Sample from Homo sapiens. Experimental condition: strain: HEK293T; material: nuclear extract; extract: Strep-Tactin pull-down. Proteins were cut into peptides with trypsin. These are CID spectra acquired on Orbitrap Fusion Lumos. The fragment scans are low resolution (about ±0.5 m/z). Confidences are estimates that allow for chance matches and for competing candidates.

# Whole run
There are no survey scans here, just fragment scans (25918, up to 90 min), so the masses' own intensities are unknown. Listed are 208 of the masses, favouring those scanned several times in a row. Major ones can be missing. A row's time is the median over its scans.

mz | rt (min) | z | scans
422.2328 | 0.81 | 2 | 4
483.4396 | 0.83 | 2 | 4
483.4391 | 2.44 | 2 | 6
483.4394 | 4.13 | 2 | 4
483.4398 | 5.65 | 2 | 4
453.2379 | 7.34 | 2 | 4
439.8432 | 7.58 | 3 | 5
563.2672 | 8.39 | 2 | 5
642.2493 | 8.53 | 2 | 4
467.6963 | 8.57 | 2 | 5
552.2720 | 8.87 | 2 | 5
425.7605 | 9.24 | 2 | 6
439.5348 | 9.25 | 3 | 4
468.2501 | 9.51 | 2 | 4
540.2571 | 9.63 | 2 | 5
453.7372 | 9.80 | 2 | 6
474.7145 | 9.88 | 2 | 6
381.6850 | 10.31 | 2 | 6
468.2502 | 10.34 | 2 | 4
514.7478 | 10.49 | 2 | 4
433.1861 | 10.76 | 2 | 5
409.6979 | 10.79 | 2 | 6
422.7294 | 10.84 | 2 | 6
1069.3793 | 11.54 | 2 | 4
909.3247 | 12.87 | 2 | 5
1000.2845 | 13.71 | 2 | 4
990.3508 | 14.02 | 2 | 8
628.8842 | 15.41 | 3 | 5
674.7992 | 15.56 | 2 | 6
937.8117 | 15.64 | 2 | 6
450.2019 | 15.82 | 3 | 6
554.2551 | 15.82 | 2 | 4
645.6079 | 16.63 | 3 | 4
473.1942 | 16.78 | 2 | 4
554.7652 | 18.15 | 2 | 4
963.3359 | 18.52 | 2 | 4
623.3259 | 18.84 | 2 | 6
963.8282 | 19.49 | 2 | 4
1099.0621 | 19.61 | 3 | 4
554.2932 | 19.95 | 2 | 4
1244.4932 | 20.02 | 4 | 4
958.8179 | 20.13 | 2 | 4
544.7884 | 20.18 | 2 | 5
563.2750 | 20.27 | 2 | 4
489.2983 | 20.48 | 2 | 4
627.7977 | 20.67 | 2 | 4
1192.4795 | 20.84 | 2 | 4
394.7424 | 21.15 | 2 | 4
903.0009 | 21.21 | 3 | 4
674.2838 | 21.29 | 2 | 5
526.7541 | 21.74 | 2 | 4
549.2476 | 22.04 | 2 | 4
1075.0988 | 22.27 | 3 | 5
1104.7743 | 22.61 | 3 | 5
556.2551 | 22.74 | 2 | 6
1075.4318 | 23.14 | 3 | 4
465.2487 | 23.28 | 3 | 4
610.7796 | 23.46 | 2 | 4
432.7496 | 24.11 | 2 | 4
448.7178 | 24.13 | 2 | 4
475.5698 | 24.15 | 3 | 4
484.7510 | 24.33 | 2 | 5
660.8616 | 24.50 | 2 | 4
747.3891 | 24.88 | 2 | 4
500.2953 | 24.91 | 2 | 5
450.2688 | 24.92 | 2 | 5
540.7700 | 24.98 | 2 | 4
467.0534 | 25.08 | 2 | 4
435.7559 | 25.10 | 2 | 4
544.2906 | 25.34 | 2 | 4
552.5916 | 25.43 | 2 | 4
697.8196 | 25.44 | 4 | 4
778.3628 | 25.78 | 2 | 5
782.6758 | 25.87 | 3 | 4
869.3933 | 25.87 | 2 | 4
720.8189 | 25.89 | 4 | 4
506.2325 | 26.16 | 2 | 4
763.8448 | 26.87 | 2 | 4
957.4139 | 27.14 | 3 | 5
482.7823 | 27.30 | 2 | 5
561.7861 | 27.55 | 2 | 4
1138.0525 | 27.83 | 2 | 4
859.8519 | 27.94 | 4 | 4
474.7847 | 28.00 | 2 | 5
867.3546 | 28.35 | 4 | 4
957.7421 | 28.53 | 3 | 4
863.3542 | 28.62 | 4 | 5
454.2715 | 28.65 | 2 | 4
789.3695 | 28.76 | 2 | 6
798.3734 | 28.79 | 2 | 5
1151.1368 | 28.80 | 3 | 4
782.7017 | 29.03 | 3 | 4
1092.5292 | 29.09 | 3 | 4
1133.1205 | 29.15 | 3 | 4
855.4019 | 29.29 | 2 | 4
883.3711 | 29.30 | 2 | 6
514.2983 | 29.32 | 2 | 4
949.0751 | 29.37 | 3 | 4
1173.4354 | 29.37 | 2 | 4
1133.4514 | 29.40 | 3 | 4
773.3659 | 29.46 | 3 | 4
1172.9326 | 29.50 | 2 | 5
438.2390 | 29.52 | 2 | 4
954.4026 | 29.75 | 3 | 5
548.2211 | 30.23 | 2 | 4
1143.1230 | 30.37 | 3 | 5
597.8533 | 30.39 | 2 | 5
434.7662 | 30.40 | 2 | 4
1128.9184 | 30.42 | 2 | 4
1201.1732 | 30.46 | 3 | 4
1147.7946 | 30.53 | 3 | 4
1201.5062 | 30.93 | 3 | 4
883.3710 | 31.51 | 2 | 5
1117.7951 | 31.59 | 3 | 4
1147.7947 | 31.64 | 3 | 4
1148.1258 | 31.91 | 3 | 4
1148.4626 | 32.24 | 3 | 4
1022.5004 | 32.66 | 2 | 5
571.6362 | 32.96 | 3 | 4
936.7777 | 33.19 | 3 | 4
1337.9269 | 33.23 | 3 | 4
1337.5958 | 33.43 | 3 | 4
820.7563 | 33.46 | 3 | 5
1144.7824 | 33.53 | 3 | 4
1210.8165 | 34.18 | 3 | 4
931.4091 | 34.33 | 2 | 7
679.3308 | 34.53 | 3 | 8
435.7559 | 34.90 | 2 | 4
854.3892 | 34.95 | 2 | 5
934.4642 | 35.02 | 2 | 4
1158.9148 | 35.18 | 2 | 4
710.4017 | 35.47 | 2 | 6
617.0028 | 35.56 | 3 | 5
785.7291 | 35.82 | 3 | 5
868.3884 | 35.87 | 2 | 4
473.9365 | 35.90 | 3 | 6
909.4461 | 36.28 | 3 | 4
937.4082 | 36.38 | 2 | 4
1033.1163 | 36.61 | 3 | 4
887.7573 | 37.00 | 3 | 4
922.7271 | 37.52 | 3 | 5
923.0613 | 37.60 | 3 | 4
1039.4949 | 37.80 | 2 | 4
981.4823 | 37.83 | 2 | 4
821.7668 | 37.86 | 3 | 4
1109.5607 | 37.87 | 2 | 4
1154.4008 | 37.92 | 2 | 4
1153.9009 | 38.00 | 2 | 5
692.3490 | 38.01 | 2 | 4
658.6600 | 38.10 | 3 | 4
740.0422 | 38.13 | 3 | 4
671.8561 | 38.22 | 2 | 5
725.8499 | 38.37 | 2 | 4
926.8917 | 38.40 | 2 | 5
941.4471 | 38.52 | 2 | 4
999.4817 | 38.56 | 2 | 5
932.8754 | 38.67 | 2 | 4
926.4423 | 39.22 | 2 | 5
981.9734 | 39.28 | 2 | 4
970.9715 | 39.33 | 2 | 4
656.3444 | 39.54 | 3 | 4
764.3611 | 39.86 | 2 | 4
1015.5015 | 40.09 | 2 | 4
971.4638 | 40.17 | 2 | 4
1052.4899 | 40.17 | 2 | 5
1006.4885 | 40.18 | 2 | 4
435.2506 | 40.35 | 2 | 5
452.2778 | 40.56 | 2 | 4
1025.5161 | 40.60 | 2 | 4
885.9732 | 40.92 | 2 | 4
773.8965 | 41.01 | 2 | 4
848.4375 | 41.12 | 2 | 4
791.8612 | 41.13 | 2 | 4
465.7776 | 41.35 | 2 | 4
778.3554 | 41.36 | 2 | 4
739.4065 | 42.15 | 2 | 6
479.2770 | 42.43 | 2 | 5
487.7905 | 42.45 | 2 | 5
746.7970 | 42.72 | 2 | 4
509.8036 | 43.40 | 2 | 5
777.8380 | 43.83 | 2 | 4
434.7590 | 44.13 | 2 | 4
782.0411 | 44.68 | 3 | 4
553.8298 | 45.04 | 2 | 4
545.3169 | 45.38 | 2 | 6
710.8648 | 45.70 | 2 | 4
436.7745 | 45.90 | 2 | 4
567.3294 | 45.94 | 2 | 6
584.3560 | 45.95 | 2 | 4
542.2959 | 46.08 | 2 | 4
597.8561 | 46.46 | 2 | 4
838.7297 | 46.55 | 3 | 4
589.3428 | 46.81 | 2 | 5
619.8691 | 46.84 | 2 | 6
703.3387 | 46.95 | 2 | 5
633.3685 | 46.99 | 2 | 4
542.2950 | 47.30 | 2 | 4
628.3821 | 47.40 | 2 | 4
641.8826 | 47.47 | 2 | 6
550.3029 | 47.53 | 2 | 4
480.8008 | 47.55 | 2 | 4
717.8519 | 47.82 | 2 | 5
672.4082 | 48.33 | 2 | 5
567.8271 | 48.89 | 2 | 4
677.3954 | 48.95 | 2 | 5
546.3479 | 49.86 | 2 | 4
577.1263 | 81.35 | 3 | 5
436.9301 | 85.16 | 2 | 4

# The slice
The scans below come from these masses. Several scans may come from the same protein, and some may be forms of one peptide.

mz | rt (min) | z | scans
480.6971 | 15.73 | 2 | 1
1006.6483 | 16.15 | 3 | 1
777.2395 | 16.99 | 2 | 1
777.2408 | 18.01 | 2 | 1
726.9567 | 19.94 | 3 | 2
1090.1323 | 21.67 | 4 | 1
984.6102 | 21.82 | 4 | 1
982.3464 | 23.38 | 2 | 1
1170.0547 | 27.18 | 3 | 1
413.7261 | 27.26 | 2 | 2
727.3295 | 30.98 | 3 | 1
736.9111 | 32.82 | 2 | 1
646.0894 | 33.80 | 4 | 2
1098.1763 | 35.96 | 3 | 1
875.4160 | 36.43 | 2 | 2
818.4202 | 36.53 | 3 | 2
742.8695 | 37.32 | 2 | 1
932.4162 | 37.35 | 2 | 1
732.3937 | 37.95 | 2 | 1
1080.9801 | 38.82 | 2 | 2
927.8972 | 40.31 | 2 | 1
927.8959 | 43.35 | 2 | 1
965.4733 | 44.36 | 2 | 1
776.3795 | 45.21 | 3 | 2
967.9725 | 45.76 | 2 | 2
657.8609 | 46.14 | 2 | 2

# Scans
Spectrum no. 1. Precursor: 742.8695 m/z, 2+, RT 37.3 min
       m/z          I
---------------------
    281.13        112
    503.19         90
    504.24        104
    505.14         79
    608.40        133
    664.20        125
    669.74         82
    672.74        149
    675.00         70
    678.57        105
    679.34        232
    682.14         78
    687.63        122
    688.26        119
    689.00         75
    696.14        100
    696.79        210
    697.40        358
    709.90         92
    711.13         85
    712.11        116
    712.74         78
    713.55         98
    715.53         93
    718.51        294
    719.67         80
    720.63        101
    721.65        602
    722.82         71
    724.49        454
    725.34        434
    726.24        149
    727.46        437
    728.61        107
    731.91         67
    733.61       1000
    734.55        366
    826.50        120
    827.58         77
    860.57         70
Likeliest peptide: C[Carbamidomethyl]LNN[Deamidated]RFASFINK
ID confidence: 0.25
Close rivals: C[Carbamidomethyl]LN[Deamidated]NRFASFINK [0.10]
Same sequence; the site is what is uncertain.
Explained peaks, assuming the first: {"503.19": "b4", "504.24": "y4-NH3", "608.40": "y5", "679.34": "y6", "733.61": "p-H2O 2+", "826.50": "y7", "827.58": "y7 iso1", "860.57": "b7-NH3"}

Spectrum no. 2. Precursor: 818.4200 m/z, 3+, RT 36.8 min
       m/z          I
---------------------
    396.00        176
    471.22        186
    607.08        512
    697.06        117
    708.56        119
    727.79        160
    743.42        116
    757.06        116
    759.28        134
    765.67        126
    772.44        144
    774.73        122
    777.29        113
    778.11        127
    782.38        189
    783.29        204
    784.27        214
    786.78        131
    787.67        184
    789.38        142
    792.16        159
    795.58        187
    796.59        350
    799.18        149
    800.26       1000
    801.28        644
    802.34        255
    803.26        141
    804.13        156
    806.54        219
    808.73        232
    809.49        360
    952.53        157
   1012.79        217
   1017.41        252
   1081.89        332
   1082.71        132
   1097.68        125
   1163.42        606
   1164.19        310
Likeliest peptide: KYEEELSLRPC[Carbamidomethyl]VENEFVALK
ID confidence: 0.90
Explained peaks: {"708.56": "b17 3+", "952.53": "y16 2+", "1012.79": "b16 2+", "1017.41": "y17 2+", "1081.89": "y18 2+", "1097.68": "b18 2+", "1163.42": "y19 2+"}

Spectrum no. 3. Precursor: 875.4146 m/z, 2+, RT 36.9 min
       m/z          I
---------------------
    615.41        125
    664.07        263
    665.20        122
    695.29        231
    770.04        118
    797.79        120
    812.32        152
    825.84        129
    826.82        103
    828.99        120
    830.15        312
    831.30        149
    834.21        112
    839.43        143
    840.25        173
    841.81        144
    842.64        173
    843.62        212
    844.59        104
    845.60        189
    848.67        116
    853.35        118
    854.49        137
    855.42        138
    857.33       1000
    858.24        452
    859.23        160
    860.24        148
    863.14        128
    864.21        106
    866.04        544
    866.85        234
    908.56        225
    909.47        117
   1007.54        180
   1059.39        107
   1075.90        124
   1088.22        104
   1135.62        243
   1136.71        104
Likeliest peptide: [Acetyl]-LC[Carbamidomethyl]EGIGAVNVC[Carbamidomethyl]VSSSR
ID confidence: 0.40
Explained peaks: {"615.41": "b5", "695.29": "y6", "866.04": "p-H2O 2+", "908.56": "y8", "909.47": "y8 iso1", "1007.54": "y9", "1135.62": "y11", "1136.71": "y11 iso1"}

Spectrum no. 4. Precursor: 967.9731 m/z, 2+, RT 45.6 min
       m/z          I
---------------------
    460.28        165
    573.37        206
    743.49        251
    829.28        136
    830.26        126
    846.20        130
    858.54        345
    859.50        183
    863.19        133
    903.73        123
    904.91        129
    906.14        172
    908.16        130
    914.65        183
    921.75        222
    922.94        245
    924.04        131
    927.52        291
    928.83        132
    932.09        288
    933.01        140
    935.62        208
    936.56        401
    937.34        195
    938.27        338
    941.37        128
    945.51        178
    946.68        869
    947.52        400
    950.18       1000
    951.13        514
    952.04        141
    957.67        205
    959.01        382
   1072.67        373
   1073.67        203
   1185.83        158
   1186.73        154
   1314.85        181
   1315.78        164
Likeliest peptide: M[Oxidation]DNSR[Deamidated]ELDVDGIIAEIK
ID confidence: 0.90
Explained peaks: {"460.28": "y4", "573.37": "y5", "743.49": "y7", "858.54": "y8", "859.50": "y8 iso1", "957.67": "y9", "959.01": "p-H2O 2+", "1072.67": "y10", "1073.67": "y10 iso1", "1185.83": "y11", "1314.85": "y12", "1315.78": "y12 iso1"}

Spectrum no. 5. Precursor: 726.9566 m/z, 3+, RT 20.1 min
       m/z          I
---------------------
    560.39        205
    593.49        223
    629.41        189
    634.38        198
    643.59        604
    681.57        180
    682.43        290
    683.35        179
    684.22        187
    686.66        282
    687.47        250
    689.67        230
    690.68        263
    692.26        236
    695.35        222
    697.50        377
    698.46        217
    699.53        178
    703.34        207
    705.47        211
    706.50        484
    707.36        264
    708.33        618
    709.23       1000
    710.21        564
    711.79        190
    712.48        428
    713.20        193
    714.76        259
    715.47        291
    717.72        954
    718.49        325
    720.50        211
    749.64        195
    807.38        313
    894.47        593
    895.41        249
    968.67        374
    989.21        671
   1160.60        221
Likeliest peptide: TTYC[Carbamidomethyl]RPSC[Carbamidomethyl]C[Carbamidomethyl]VSSC[Carbamidomethyl]C[Carbamidomethyl]RPQ
ID confidence: 0.99
Explained peaks: {"560.39": "y4", "634.38": "b10-H2O 2+", "643.59": "b10 2+", "682.43": "b5", "703.34": "y5-NH3", "720.50": "y5", "749.64": "y12 2+", "807.38": "y6", "894.47": "y7", "895.41": "y7 iso1", "968.67": "b15 2+", "989.21": "y15 2+"}

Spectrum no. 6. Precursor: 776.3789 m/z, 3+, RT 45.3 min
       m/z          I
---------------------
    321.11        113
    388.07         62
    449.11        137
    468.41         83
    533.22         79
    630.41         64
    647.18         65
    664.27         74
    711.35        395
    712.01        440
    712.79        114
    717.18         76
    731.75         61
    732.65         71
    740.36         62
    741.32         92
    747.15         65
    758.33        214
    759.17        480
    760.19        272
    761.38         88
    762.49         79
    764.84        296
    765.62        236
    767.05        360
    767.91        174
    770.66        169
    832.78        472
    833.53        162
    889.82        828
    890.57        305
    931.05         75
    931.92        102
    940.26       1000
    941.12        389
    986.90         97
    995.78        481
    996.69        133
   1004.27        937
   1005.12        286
Likeliest peptide: C[Carbamidomethyl]C[Carbamidomethyl]QTNIEPIFEGYISALRR
ID confidence: 0.90
Explained peaks: {"321.11": "b2", "449.11": "b3", "468.41": "y8 2+", "647.18": "b5-NH3", "664.27": "b5", "711.35": "y12 2+", "770.66": "p-H2O 3+", "832.78": "y14 2+", "889.82": "y15 2+", "931.05": "y16-H2O 2+", "940.26": "y16 2+", "1004.27": "y17 2+"}

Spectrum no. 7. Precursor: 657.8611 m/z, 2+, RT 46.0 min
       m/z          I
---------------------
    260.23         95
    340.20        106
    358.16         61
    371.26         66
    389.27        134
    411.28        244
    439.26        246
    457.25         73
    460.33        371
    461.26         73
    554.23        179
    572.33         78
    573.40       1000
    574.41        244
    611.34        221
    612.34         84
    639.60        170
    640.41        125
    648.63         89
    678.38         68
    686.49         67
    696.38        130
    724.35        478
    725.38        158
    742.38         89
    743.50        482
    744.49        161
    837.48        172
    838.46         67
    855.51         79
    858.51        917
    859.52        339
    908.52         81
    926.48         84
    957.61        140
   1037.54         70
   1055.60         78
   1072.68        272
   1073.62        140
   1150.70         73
Relative to scan 4, this peptide measures about 620.22 Da lighter. The peaks in common include scan 4's y4, y5, y7, y8, y9 and y10.
Likeliest peptide: ELDVDGIIAEIK
ID confidence: 0.99
Explained peaks: {"260.23": "y2", "340.20": "b3-H2O", "358.16": "b3", "371.26": "y3-H2O", "389.27": "y3", "439.26": "b4-H2O", "457.25": "b4", "460.33": "y4", "461.26": "y4 iso1", "554.23": "b5-H2O", "572.33": "b5", "573.40": "y5", "574.41": "y5 iso1", "611.34": "b6-H2O", "612.34": "b6-H2O iso1", "686.49": "y6", "724.35": "b7-H2O", "725.38": "b7-H2O iso1", "742.38": "b7", "743.50": "y7", "744.49": "y7 iso1", "837.48": "b8-H2O", "855.51": "b8", "858.51": "y8", "859.52": "y8 iso1", "908.52": "b9-H2O", "926.48": "b9", "957.61": "y9", "1037.54": "b10-H2O", "1072.68": "y10", "1073.62": "y10 iso1", "1150.70": "b11-H2O"}

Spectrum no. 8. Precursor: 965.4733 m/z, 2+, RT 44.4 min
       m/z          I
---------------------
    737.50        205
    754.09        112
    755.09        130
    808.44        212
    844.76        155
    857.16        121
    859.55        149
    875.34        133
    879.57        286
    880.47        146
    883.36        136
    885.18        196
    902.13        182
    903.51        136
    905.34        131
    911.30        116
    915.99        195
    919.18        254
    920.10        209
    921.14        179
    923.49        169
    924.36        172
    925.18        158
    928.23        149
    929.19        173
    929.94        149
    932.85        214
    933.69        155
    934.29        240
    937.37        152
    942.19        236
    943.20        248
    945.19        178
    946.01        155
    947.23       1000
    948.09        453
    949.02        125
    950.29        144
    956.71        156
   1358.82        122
Likeliest peptide: LESELC[Trioxidation]SLQAALEGYKK
ID confidence: 0.35
Explained peaks: {"737.50": "y6", "808.44": "y7", "844.76": "y15 2+", "879.57": "y8", "880.47": "y8 iso1", "923.49": "b8", "956.71": "p-H2O 2+", "1358.82": "y12"}

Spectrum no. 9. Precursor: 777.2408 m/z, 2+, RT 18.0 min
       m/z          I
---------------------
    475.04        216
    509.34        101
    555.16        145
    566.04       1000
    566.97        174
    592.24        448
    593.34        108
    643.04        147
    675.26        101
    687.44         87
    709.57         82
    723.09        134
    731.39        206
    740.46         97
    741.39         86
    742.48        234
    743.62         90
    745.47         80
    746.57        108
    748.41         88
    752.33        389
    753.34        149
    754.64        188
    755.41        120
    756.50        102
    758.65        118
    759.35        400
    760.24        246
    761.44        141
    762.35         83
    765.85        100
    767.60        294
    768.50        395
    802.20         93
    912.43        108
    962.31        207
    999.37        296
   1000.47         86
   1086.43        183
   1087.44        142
Likeliest peptide: VGC[Carbamidomethyl]C[Trioxidation]SSC[Carbamidomethyl]C[Carbamidomethyl]PC[Carbamidomethyl]C[Carbamidomethyl]R
ID confidence: 0.30
Explained peaks: {"555.16": "b5", "592.24": "y4", "593.34": "y4 iso1", "752.33": "y5", "753.34": "y5 iso1", "768.50": "p-H2O 2+", "802.20": "b7", "912.43": "y6", "962.31": "b8", "999.37": "y7", "1000.47": "y7 iso1", "1086.43": "y8", "1087.44": "y8 iso1"}

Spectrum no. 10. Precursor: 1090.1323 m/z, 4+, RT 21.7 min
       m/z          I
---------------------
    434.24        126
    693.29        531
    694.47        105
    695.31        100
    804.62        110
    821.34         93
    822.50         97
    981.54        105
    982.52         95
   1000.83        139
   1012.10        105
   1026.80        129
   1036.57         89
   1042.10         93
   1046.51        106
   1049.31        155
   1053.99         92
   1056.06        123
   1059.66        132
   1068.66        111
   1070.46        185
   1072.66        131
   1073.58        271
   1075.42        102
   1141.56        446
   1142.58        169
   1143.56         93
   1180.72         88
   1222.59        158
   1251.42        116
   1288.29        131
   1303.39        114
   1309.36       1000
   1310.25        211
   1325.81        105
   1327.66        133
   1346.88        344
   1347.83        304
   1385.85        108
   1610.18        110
Likeliest peptide: C[Carbamidomethyl]C[Carbamidomethyl]ISSC[Carbamidomethyl]C[Carbamidomethyl]RPSC[Carbamidomethyl]C[Carbamidomethyl]M[Oxidation]SSC[Carbamidomethyl]C[Carbamidomethyl]KPQC[Carbamidomethyl]C[Carbamidomethyl]QSVC[Carbamidomethyl]C[Carbamidomethyl]QPTC[Carbamidomethyl]C[Carbamidomethyl]R
ID confidence: 0.90
Explained peaks: {"434.24": "b3", "693.29": "y5", "694.47": "y5 iso1", "821.34": "y6", "981.54": "y7", "1056.06": "y16-H2O 2+", "1141.56": "y8", "1142.58": "y8 iso1", "1222.59": "y9-H2O or b28 3+", "1327.66": "y10", "1346.88": "y31 3+", "1385.85": "y21 2+"}

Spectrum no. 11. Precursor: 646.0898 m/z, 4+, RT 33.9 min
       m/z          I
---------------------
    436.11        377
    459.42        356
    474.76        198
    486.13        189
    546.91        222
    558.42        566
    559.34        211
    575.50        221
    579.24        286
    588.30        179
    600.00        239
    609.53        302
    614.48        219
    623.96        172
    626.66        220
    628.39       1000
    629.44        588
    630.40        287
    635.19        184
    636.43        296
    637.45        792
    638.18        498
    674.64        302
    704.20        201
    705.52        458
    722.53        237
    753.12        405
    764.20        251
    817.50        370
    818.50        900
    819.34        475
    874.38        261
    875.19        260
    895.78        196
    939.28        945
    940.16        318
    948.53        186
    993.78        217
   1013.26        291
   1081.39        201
Likeliest peptide: KYEEELSLRPC[Carbamidomethyl]VENEFVALKK
ID confidence: 0.99
Explained peaks: {"459.42": "y4", "474.76": "y8 2+", "558.42": "y5", "559.34": "y5 iso1", "614.48": "b10-H2O 2+", "626.66": "b15 3+", "635.19": "y16 3+", "705.52": "y6", "753.12": "b12 2+", "817.50": "b13 2+", "818.50": "y20 3+", "874.38": "b14 2+", "895.78": "y15 2+", "939.28": "b15 2+", "948.53": "y8", "1081.39": "y18 2+"}

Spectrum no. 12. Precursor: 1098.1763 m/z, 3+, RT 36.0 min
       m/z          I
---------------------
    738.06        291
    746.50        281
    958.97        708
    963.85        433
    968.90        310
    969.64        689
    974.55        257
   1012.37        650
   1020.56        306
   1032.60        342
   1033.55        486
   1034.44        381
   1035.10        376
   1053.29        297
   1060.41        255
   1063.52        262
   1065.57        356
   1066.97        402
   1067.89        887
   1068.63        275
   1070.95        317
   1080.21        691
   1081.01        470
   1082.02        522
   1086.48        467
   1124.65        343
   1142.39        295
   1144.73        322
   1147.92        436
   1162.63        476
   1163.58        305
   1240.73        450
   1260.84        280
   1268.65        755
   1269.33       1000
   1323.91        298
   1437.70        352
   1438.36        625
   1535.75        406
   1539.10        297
Likeliest peptide: QEC[Carbamidomethyl]PLQGNAC[Carbamidomethyl]PVTAYQHSFQVENQELSR as its M+2 isotope
ID confidence: 0.35
Close rivals: QEC[Carbamidomethyl]PLQGN[Deamidated]AC[Carbamidomethyl]PVTAYQHSFQVENQELSR as its M+1 isotope [0.15]; AYHEQLTVAEITNAC[Carbamidomethyl]FEPANQMVKC[Carbamidomethyl]DPR [0.10]; QEC[Carbamidomethyl]PLQGNAC[Carbamidomethyl]PVTAYQHSFQ[Deamidated]VENQELSR as its M+1 isotope [0.10]
Explained peaks, assuming the first: {"746.50": "y6", "968.90": "y16 2+", "974.55": "y8", "1066.97": "y18 2+"}

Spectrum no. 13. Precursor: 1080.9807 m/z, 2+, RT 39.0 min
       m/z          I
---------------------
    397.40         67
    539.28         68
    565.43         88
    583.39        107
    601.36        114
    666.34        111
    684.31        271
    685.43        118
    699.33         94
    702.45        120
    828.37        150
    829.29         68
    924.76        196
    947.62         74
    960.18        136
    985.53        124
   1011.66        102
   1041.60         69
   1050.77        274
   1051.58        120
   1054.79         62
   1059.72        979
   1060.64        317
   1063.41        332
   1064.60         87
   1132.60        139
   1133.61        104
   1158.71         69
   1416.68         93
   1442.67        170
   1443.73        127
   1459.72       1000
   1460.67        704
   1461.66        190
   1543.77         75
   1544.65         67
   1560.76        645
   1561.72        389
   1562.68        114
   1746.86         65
Likeliest peptide: ELATWTPTEFR[Deamidated]EC[Carbamidomethyl]DYNK
ID confidence: 0.90
Explained peaks: {"397.40": "b4-H2O", "539.28": "y4", "583.39": "b5-H2O", "601.36": "b5", "684.31": "b6-H2O", "685.43": "b6-H2O iso1", "699.33": "y5", "702.45": "b6", "828.37": "y6", "829.29": "y6 iso1", "924.76": "y14 2+", "960.18": "y15 2+", "985.53": "y7", "1011.66": "b9-H2O", "1132.60": "y8", "1133.61": "y8 iso1", "1158.71": "b10-H2O", "1442.67": "y11-NH3", "1443.73": "y11-NH3 iso1", "1459.72": "y11", "1460.67": "y11 iso1", "1543.77": "y12-NH3", "1544.65": "y12-NH3 iso1", "1560.76": "y12", "1561.72": "y12 iso1", "1746.86": "y13"}

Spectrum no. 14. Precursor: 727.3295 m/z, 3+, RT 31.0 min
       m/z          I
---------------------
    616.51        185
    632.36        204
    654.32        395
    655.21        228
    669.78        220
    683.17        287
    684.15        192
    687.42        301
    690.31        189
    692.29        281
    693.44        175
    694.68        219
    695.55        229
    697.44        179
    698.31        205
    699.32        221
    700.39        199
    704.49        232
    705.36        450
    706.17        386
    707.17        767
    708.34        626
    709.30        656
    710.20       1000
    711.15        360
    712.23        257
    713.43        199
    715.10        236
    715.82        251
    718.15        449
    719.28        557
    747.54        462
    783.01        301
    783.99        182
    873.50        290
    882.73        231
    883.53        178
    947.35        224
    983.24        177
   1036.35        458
Likeliest peptide: SKAEAEAWYQC[Trioxidation]RYEELR
ID confidence: 0.85
Explained peaks: {"654.32": "y9 2+", "687.42": "b7", "709.30": "y5", "747.54": "y10 2+", "783.01": "y11 2+", "873.50": "b8 or b14-H2O 2+", "882.73": "b14 2+ or y13 2+", "947.35": "y14 2+ or b15 2+", "983.24": "y15 2+", "1036.35": "b9"}

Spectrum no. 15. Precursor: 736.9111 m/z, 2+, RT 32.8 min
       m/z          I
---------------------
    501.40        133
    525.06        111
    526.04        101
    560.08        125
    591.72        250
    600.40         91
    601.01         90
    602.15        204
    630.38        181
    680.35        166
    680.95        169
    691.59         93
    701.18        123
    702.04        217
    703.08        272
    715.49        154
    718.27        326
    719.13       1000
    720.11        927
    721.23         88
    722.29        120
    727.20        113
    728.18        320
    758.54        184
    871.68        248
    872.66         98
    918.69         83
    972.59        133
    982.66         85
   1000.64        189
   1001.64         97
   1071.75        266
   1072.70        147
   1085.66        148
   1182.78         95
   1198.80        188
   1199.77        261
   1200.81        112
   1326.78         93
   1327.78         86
Likeliest peptide: LC[Carbamidomethyl]QAELKELLQK
ID confidence: 0.99
Explained peaks: {"501.40": "y4", "630.38": "y5", "680.35": "y11 2+", "715.49": "b6", "728.18": "p-H2O 2+", "758.54": "y6", "871.68": "y7", "872.66": "y7 iso1", "972.59": "b8", "982.66": "y8-H2O", "1000.64": "y8", "1001.64": "y8 iso1", "1071.75": "y9", "1072.70": "y9 iso1", "1085.66": "b9", "1182.78": "y10-NH3", "1198.80": "b10", "1199.77": "y10", "1200.81": "y10 iso1", "1326.78": "b11", "1327.78": "b11 iso1"}

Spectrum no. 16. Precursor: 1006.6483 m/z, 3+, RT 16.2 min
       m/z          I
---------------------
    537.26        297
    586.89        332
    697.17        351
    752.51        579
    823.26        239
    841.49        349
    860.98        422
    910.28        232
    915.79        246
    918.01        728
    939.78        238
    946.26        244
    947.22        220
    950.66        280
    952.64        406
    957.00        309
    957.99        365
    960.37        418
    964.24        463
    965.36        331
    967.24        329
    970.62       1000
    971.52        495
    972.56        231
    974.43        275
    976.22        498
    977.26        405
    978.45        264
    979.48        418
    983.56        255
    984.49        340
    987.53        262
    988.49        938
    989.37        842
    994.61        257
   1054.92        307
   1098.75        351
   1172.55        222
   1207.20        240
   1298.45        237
Likeliest peptide: C[Carbamidomethyl]GGGC[Carbamidomethyl]GGGC[Carbamidomethyl]SGGC[Carbamidomethyl]GGGC[Carbamidomethyl]GGGC[Carbamidomethyl]GGGC[Carbamidomethyl]GSC[Carbamidomethyl]TTC[Carbamidomethyl]R
ID confidence: 0.90
Explained peaks: {"537.26": "y4", "586.89": "y11 2+", "697.17": "y5", "752.51": "y15 2+", "841.49": "y7", "860.98": "y17 2+", "910.28": "b10", "918.01": "y19 2+", "952.64": "b22 2+", "967.24": "b11", "1054.92": "y22 2+", "1098.75": "y23 2+", "1172.55": "y11", "1207.20": "y25 2+", "1298.45": "b15"}

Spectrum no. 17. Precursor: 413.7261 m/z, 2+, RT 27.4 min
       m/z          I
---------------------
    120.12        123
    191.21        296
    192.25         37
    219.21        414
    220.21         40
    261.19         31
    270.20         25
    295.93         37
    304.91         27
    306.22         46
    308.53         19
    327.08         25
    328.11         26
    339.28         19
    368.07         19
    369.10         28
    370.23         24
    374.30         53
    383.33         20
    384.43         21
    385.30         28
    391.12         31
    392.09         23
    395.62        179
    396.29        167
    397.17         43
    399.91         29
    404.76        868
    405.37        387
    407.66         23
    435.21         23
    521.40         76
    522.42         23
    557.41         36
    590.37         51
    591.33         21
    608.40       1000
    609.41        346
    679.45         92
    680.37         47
Likeliest peptide: FASFINK
ID confidence: 0.99
Explained peaks: {"191.21": "a2", "219.21": "b2", "261.19": "y2", "306.22": "b3", "374.30": "y3", "404.76": "p-H2O 2+", "435.21": "b4-H2O", "521.40": "y4", "522.42": "y4 iso1", "590.37": "y5-H2O", "608.40": "y5", "609.41": "y5 iso1", "679.45": "y6", "680.37": "b6"}

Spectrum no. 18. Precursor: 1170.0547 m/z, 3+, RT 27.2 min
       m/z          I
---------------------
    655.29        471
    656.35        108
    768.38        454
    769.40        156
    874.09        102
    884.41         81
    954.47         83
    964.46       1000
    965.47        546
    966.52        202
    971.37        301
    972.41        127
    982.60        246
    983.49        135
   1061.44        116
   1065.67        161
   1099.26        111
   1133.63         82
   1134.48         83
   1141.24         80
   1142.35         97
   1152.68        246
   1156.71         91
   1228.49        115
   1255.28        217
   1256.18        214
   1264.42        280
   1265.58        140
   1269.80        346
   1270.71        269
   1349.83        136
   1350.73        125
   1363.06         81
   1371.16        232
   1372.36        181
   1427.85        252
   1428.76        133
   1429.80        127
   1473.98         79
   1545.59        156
Likeliest peptide: VGC[Carbamidomethyl]C[Carbamidomethyl]SSC[Carbamidomethyl]C[Carbamidomethyl]PC[Carbamidomethyl]C[Carbamidomethyl]R[Deamidated]GC[Carbamidomethyl]C[Carbamidomethyl]GGC[Carbamidomethyl]C[Carbamidomethyl]STPVIC[Carbamidomethyl]C[Carbamidomethyl]C[Carbamidomethyl]R
ID confidence: 0.40
Explained peaks: {"655.29": "y4", "656.35": "y4 iso1", "768.38": "y5", "769.40": "y5 iso1", "874.09": "y14 2+", "964.46": "y7", "965.47": "y7 iso1", "971.37": "b8", "972.41": "b8 iso1", "982.60": "y16 2+ or y23 3+", "1065.67": "y8", "1099.26": "b18 2+", "1134.48": "y9-H2O", "1141.24": "y18 2+", "1152.68": "y9", "1228.49": "b10", "1269.80": "y20 2+", "1349.83": "y21 2+", "1371.16": "b23 2+", "1427.85": "b24 2+", "1545.59": "b12"}

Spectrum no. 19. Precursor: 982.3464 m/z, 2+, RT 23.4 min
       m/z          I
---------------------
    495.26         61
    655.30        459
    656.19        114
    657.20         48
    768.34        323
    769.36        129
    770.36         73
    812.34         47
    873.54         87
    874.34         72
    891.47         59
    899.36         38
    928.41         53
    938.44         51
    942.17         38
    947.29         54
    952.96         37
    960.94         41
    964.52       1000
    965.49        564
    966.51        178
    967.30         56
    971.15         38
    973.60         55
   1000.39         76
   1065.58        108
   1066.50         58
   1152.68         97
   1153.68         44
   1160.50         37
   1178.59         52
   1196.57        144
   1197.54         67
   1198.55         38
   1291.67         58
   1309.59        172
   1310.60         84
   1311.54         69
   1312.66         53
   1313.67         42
Likeliest peptide: GC[Carbamidomethyl]C[Carbamidomethyl]GGC[Carbamidomethyl]C[Carbamidomethyl]STPVIC[Carbamidomethyl]C[Carbamidomethyl]C[Carbamidomethyl]R
ID confidence: 0.99
Explained peaks: {"495.26": "y3", "655.30": "y4", "656.19": "y4 iso1", "768.34": "y5", "769.36": "y5 iso1", "812.34": "b7", "899.36": "b8", "964.52": "y7", "965.49": "y7 iso1", "973.60": "p-H2O 2+", "1000.39": "b9", "1065.58": "y8", "1066.50": "y8 iso1", "1152.68": "y9", "1153.68": "y9 iso1", "1178.59": "b11-H2O", "1196.57": "b11", "1197.54": "b11 iso1", "1291.67": "b12-H2O", "1309.59": "b12", "1310.60": "b12 iso1"}

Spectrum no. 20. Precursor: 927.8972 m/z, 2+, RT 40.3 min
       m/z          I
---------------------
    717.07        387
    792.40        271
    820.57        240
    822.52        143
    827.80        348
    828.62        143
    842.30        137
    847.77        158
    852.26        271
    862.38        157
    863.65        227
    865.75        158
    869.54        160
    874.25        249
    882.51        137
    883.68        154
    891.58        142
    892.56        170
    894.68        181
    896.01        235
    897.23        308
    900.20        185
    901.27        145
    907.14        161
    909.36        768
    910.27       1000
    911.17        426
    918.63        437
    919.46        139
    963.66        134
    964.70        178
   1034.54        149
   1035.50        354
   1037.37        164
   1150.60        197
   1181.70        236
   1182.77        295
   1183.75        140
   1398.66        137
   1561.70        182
Likeliest peptide: SLAC[Carbamidomethyl]LC[Carbamidomethyl]LYC[Trioxidation]HEYFK
ID confidence: 0.85
Explained peaks: {"792.40": "y11 2+", "827.80": "y12 2+", "874.25": "y6", "918.63": "p-H2O 2+", "1037.37": "y7", "1150.60": "y8", "1398.66": "b11", "1561.70": "b12"}

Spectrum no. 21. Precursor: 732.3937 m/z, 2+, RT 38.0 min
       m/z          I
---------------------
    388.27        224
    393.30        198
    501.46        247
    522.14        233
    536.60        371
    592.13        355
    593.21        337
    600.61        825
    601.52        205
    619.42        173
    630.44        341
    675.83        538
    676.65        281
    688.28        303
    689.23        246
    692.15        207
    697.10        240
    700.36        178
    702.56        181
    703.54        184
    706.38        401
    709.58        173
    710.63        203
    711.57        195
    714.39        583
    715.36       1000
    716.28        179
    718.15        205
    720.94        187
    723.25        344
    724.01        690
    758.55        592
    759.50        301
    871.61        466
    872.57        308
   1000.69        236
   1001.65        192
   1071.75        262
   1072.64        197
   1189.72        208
Compared with scan 15, the neutral mass is about 9.03 Da lighter. Recurring here: scan 15's y4, y5, y6, y7, y8 and y9. Shifted by that mass, divided by the ion's charge: that scan's b6 to 706.38, b10 to 1189.72, y11 2+ to 675.83.
Likeliest peptide: LC[Trioxidation]QAELKELLQK
ID confidence: 0.90
Explained peaks: {"388.27": "y3", "393.30": "b3", "501.46": "y4", "536.60": "y9 2+", "600.61": "y10 2+", "630.44": "y5", "675.83": "y11 2+", "706.38": "b6", "723.25": "p-H2O 2+", "758.55": "y6", "759.50": "y6 iso1", "871.61": "y7", "872.57": "y7 iso1", "1000.69": "y8", "1001.65": "y8 iso1", "1071.75": "y9", "1072.64": "y9 iso1", "1189.72": "b10"}

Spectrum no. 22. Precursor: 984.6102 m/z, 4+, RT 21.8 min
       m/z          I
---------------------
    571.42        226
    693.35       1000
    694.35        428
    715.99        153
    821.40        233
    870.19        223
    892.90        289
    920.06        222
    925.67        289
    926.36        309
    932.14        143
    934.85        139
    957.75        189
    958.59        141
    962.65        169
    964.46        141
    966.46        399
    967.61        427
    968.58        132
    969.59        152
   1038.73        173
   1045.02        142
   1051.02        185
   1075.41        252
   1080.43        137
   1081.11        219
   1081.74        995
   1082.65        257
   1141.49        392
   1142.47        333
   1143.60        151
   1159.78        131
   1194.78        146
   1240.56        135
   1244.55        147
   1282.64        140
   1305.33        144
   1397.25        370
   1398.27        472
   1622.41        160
Likeliest peptide: TTYC[Carbamidomethyl]RPSC[Carbamidomethyl]C[Carbamidomethyl]VSSC[Carbamidomethyl]C[Carbamidomethyl]RPQC[Carbamidomethyl]C[Carbamidomethyl]QSVC[Carbamidomethyl]C[Carbamidomethyl]QPTC[Carbamidomethyl]C[Carbamidomethyl]R
ID confidence: 0.90
Explained peaks: {"571.42": "y8 2+", "693.35": "y5", "694.35": "y5 iso1", "821.40": "y6", "964.46": "y7-NH3", "1081.11": "b17 2+", "1141.49": "y8", "1142.47": "y8 iso1", "1240.56": "y9", "1282.64": "y19 2+", "1305.33": "b20 2+", "1398.27": "b22 2+", "1622.41": "b25 2+"}

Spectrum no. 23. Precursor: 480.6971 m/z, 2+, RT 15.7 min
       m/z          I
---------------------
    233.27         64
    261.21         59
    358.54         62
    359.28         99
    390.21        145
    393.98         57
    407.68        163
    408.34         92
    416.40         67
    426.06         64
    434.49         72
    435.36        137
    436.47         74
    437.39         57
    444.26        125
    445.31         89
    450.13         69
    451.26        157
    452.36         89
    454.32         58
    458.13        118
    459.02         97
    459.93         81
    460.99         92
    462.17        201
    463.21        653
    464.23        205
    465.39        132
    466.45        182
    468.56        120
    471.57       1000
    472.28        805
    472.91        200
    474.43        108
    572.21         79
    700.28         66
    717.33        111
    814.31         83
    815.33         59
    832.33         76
Likeliest peptide: NEENTEPGA
ID confidence: 0.30
Explained peaks: {"471.57": "p-H2O 2+", "474.43": "y5", "717.33": "y7 or b6", "814.31": "b7"}

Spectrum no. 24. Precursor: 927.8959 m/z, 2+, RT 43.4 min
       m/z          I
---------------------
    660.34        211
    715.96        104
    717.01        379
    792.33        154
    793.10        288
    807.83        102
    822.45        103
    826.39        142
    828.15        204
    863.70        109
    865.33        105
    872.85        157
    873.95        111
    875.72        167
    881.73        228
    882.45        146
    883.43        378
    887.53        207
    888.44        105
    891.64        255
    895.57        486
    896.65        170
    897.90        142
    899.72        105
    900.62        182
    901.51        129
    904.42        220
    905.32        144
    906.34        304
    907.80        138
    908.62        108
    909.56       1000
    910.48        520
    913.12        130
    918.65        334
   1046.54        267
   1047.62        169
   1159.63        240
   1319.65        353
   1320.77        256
Likeliest peptide: SLAC[Trioxidation]LC[Carbamidomethyl]LYC[Carbamidomethyl]HEYFK
ID confidence: 0.90
Explained peaks: {"660.34": "y9 2+", "717.01": "y10 2+", "828.15": "y12 2+", "883.43": "y6", "918.65": "p-H2O 2+", "1046.54": "y7", "1047.62": "y7 iso1", "1159.63": "y8", "1319.65": "y9", "1320.77": "y9 iso1"}

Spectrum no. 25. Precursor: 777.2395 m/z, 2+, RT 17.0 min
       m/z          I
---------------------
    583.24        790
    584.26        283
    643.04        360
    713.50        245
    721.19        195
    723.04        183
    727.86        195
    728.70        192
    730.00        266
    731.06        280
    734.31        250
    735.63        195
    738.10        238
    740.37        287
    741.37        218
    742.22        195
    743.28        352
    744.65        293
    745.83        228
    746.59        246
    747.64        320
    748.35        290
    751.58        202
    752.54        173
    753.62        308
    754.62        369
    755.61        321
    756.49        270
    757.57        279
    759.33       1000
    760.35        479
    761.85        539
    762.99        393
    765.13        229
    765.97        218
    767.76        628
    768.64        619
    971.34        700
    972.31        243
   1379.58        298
Likeliest peptide: VGC[Carbamidomethyl]C[Carbamidomethyl]SSC[Carbamidomethyl]C[Carbamidomethyl]PC[Trioxidation]C[Carbamidomethyl]R
ID confidence: 0.40
Explained peaks: {"583.24": "y4", "584.26": "y4 iso1", "727.86": "y11 2+", "743.28": "y5", "767.76": "p-H2O 2+", "971.34": "b8", "972.31": "b8 iso1", "1379.58": "b11"}

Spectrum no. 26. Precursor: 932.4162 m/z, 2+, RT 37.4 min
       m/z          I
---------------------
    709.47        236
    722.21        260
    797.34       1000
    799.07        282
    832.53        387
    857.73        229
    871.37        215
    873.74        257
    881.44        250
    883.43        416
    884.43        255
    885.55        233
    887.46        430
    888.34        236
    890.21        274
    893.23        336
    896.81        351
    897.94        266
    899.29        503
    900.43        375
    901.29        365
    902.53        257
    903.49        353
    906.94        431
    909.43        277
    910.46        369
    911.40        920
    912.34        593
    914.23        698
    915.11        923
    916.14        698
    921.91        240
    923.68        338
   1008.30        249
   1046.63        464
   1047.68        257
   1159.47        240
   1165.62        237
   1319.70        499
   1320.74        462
Against scan 20, the neutral mass is about 9.04 Da heavier. Moved by the same mass, divided by the ion's charge: scan 20's y6 to 883.43, y7 to 1046.63, y8 to 1159.47, y12 2+ to 832.53.
Likeliest peptide: SLAC[Carbamidomethyl]LC[Carbamidomethyl]LYC[Carbamidomethyl]HEYFK
ID confidence: 0.90
Explained peaks: {"832.53": "y12 2+", "883.43": "y6", "884.43": "y6 iso1", "923.68": "p-H2O 2+", "1046.63": "y7", "1047.68": "y7 iso1", "1159.47": "y8", "1319.70": "y9", "1320.74": "y9 iso1"}

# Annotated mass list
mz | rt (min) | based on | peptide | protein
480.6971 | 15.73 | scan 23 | NEENTEPGA (only a guess) | MATR3, if the peptide is right
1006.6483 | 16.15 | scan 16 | C[Carbamidomethyl]GGGC[Carbamidomethyl]GGGC[Carbamidomethyl]SGGC[Carbamidomethyl]GGGC[Carbamidomethyl]GGGC[Carbamidomethyl]GGGC[Carbamidomethyl]GSC[Carbamidomethyl]TTC[Carbamidomethyl]R | SCYGR4
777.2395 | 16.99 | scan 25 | VGC[Carbamidomethyl]C[Carbamidomethyl]SSC[Carbamidomethyl]C[Carbamidomethyl]PC[Trioxidation]C[Carbamidomethyl]R (only a guess) | SCYGR4 (or a close relative), if the peptide is right
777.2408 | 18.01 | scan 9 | VGC[Carbamidomethyl]C[Trioxidation]SSC[Carbamidomethyl]C[Carbamidomethyl]PC[Carbamidomethyl]C[Carbamidomethyl]R (only a guess) | SCYGR4 (or a close relative), if the peptide is right
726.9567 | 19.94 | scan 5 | TTYC[Carbamidomethyl]RPSC[Carbamidomethyl]C[Carbamidomethyl]VSSC[Carbamidomethyl]C[Carbamidomethyl]RPQ | KRTAP4-11 (or a close relative), a contaminant
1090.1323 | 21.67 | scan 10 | C[Carbamidomethyl]C[Carbamidomethyl]ISSC[Carbamidomethyl]C[Carbamidomethyl]RPSC[Carbamidomethyl]C[Carbamidomethyl]M[Oxidation]SSC[Carbamidomethyl]C[Carbamidomethyl]KPQC[Carbamidomethyl]C[Carbamidomethyl]QSVC[Carbamidomethyl]C[Carbamidomethyl]QPTC[Carbamidomethyl]C[Carbamidomethyl]R | -
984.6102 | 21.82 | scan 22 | TTYC[Carbamidomethyl]RPSC[Carbamidomethyl]C[Carbamidomethyl]VSSC[Carbamidomethyl]C[Carbamidomethyl]RPQC[Carbamidomethyl]C[Carbamidomethyl]QSVC[Carbamidomethyl]C[Carbamidomethyl]QPTC[Carbamidomethyl]C[Carbamidomethyl]R | KRTAP4-11 (or a close relative), a contaminant
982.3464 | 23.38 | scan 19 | GC[Carbamidomethyl]C[Carbamidomethyl]GGC[Carbamidomethyl]C[Carbamidomethyl]STPVIC[Carbamidomethyl]C[Carbamidomethyl]C[Carbamidomethyl]R | SCYGR4 (or a close relative)
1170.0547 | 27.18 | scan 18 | VGC[Carbamidomethyl]C[Carbamidomethyl]SSC[Carbamidomethyl]C[Carbamidomethyl]PC[Carbamidomethyl]C[Carbamidomethyl]R[Deamidated]GC[Carbamidomethyl]C[Carbamidomethyl]GGC[Carbamidomethyl]C[Carbamidomethyl]STPVIC[Carbamidomethyl]C[Carbamidomethyl]C[Carbamidomethyl]R (only a guess) | SCYGR4 (or a close relative), if the peptide is right
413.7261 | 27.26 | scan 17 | FASFINK | KRT82 (or a close relative), a contaminant
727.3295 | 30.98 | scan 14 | SKAEAEAWYQC[Trioxidation]RYEELR | KRT82 (or a close relative), a contaminant
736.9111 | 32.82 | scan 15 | LC[Carbamidomethyl]QAELKELLQK | S100A3
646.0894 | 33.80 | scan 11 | KYEEELSLRPC[Carbamidomethyl]VENEFVALKK | KRT82 (or a close relative), a contaminant
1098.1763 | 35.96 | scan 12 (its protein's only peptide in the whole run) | QEC[Carbamidomethyl]PLQGNAC[Carbamidomethyl]PVTAYQHSFQVENQELSR as its M+2 isotope (only a guess) | GPRC5D (or a close relative), if the peptide is right (rests on one peptide)
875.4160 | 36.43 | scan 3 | [Acetyl]-LC[Carbamidomethyl]EGIGAVNVC[Carbamidomethyl]VSSSR (only a guess) | KRT81 (or a close relative), a contaminant, if the peptide is right
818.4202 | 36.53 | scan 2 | KYEEELSLRPC[Carbamidomethyl]VENEFVALK | KRT82 (or a close relative), a contaminant
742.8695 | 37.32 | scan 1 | C[Carbamidomethyl]LNN[Deamidated]RFASFINK (only a guess) | KRT82 (or a close relative), a contaminant, if the peptide is right
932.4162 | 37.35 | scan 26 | SLAC[Carbamidomethyl]LC[Carbamidomethyl]LYC[Carbamidomethyl]HEYFK | S100A3
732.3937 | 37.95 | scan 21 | LC[Trioxidation]QAELKELLQK | S100A3
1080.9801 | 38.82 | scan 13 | ELATWTPTEFR[Deamidated]EC[Carbamidomethyl]DYNK | S100A3
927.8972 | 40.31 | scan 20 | SLAC[Carbamidomethyl]LC[Carbamidomethyl]LYC[Trioxidation]HEYFK | S100A3
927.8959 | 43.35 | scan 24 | SLAC[Trioxidation]LC[Carbamidomethyl]LYC[Carbamidomethyl]HEYFK | S100A3
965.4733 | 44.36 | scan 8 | LESELC[Trioxidation]SLQAALEGYKK (only a guess) | KRT82 (or a close relative), a contaminant, if the peptide is right
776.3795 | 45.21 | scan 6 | C[Carbamidomethyl]C[Carbamidomethyl]QTNIEPIFEGYISALRR | KRT82 (or a close relative), a contaminant
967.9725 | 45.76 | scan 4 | M[Oxidation]DNSR[Deamidated]ELDVDGIIAEIK | KRT82 (or a close relative), a contaminant
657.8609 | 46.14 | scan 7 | ELDVDGIIAEIK | KRT82 (or a close relative), a contaminant

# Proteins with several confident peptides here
- Scans 2, 4, 6, 7, 11, 14 and 17: 7 peptides of Keratin, type II cuticular Hb2 (KRT82, Q9NSB4), a common contaminant. These scans cover residues 131-137, 160-178, 207-227, 277-293 and 303-319 of its 513 residues. Scans 1 and 8 may belong here too.
- Scans 5 and 22: 2 peptides of Keratin-associated protein 4-11 (KRTAP4-11, Q9BYQ6), a common contaminant. These scans cover residues 37-66 of its 195 residues.
- Scans 13, 15, 20, 21, 24 and 26: 3 peptides of Protein S100-A3 (S100A3, P33764). These scans cover residues 29-57 and 78-91 of its 101 residues.
- Scans 16 and 19: 2 peptides of Small cysteine and glycine repeat-containing protein 4 (SCYGR4, A0A286YEV6). These scans cover residues 16-47 and 63-78 of its 105 residues. 1 of the peptides could also come from a close relative. Scans 9, 18 and 25 may belong here too.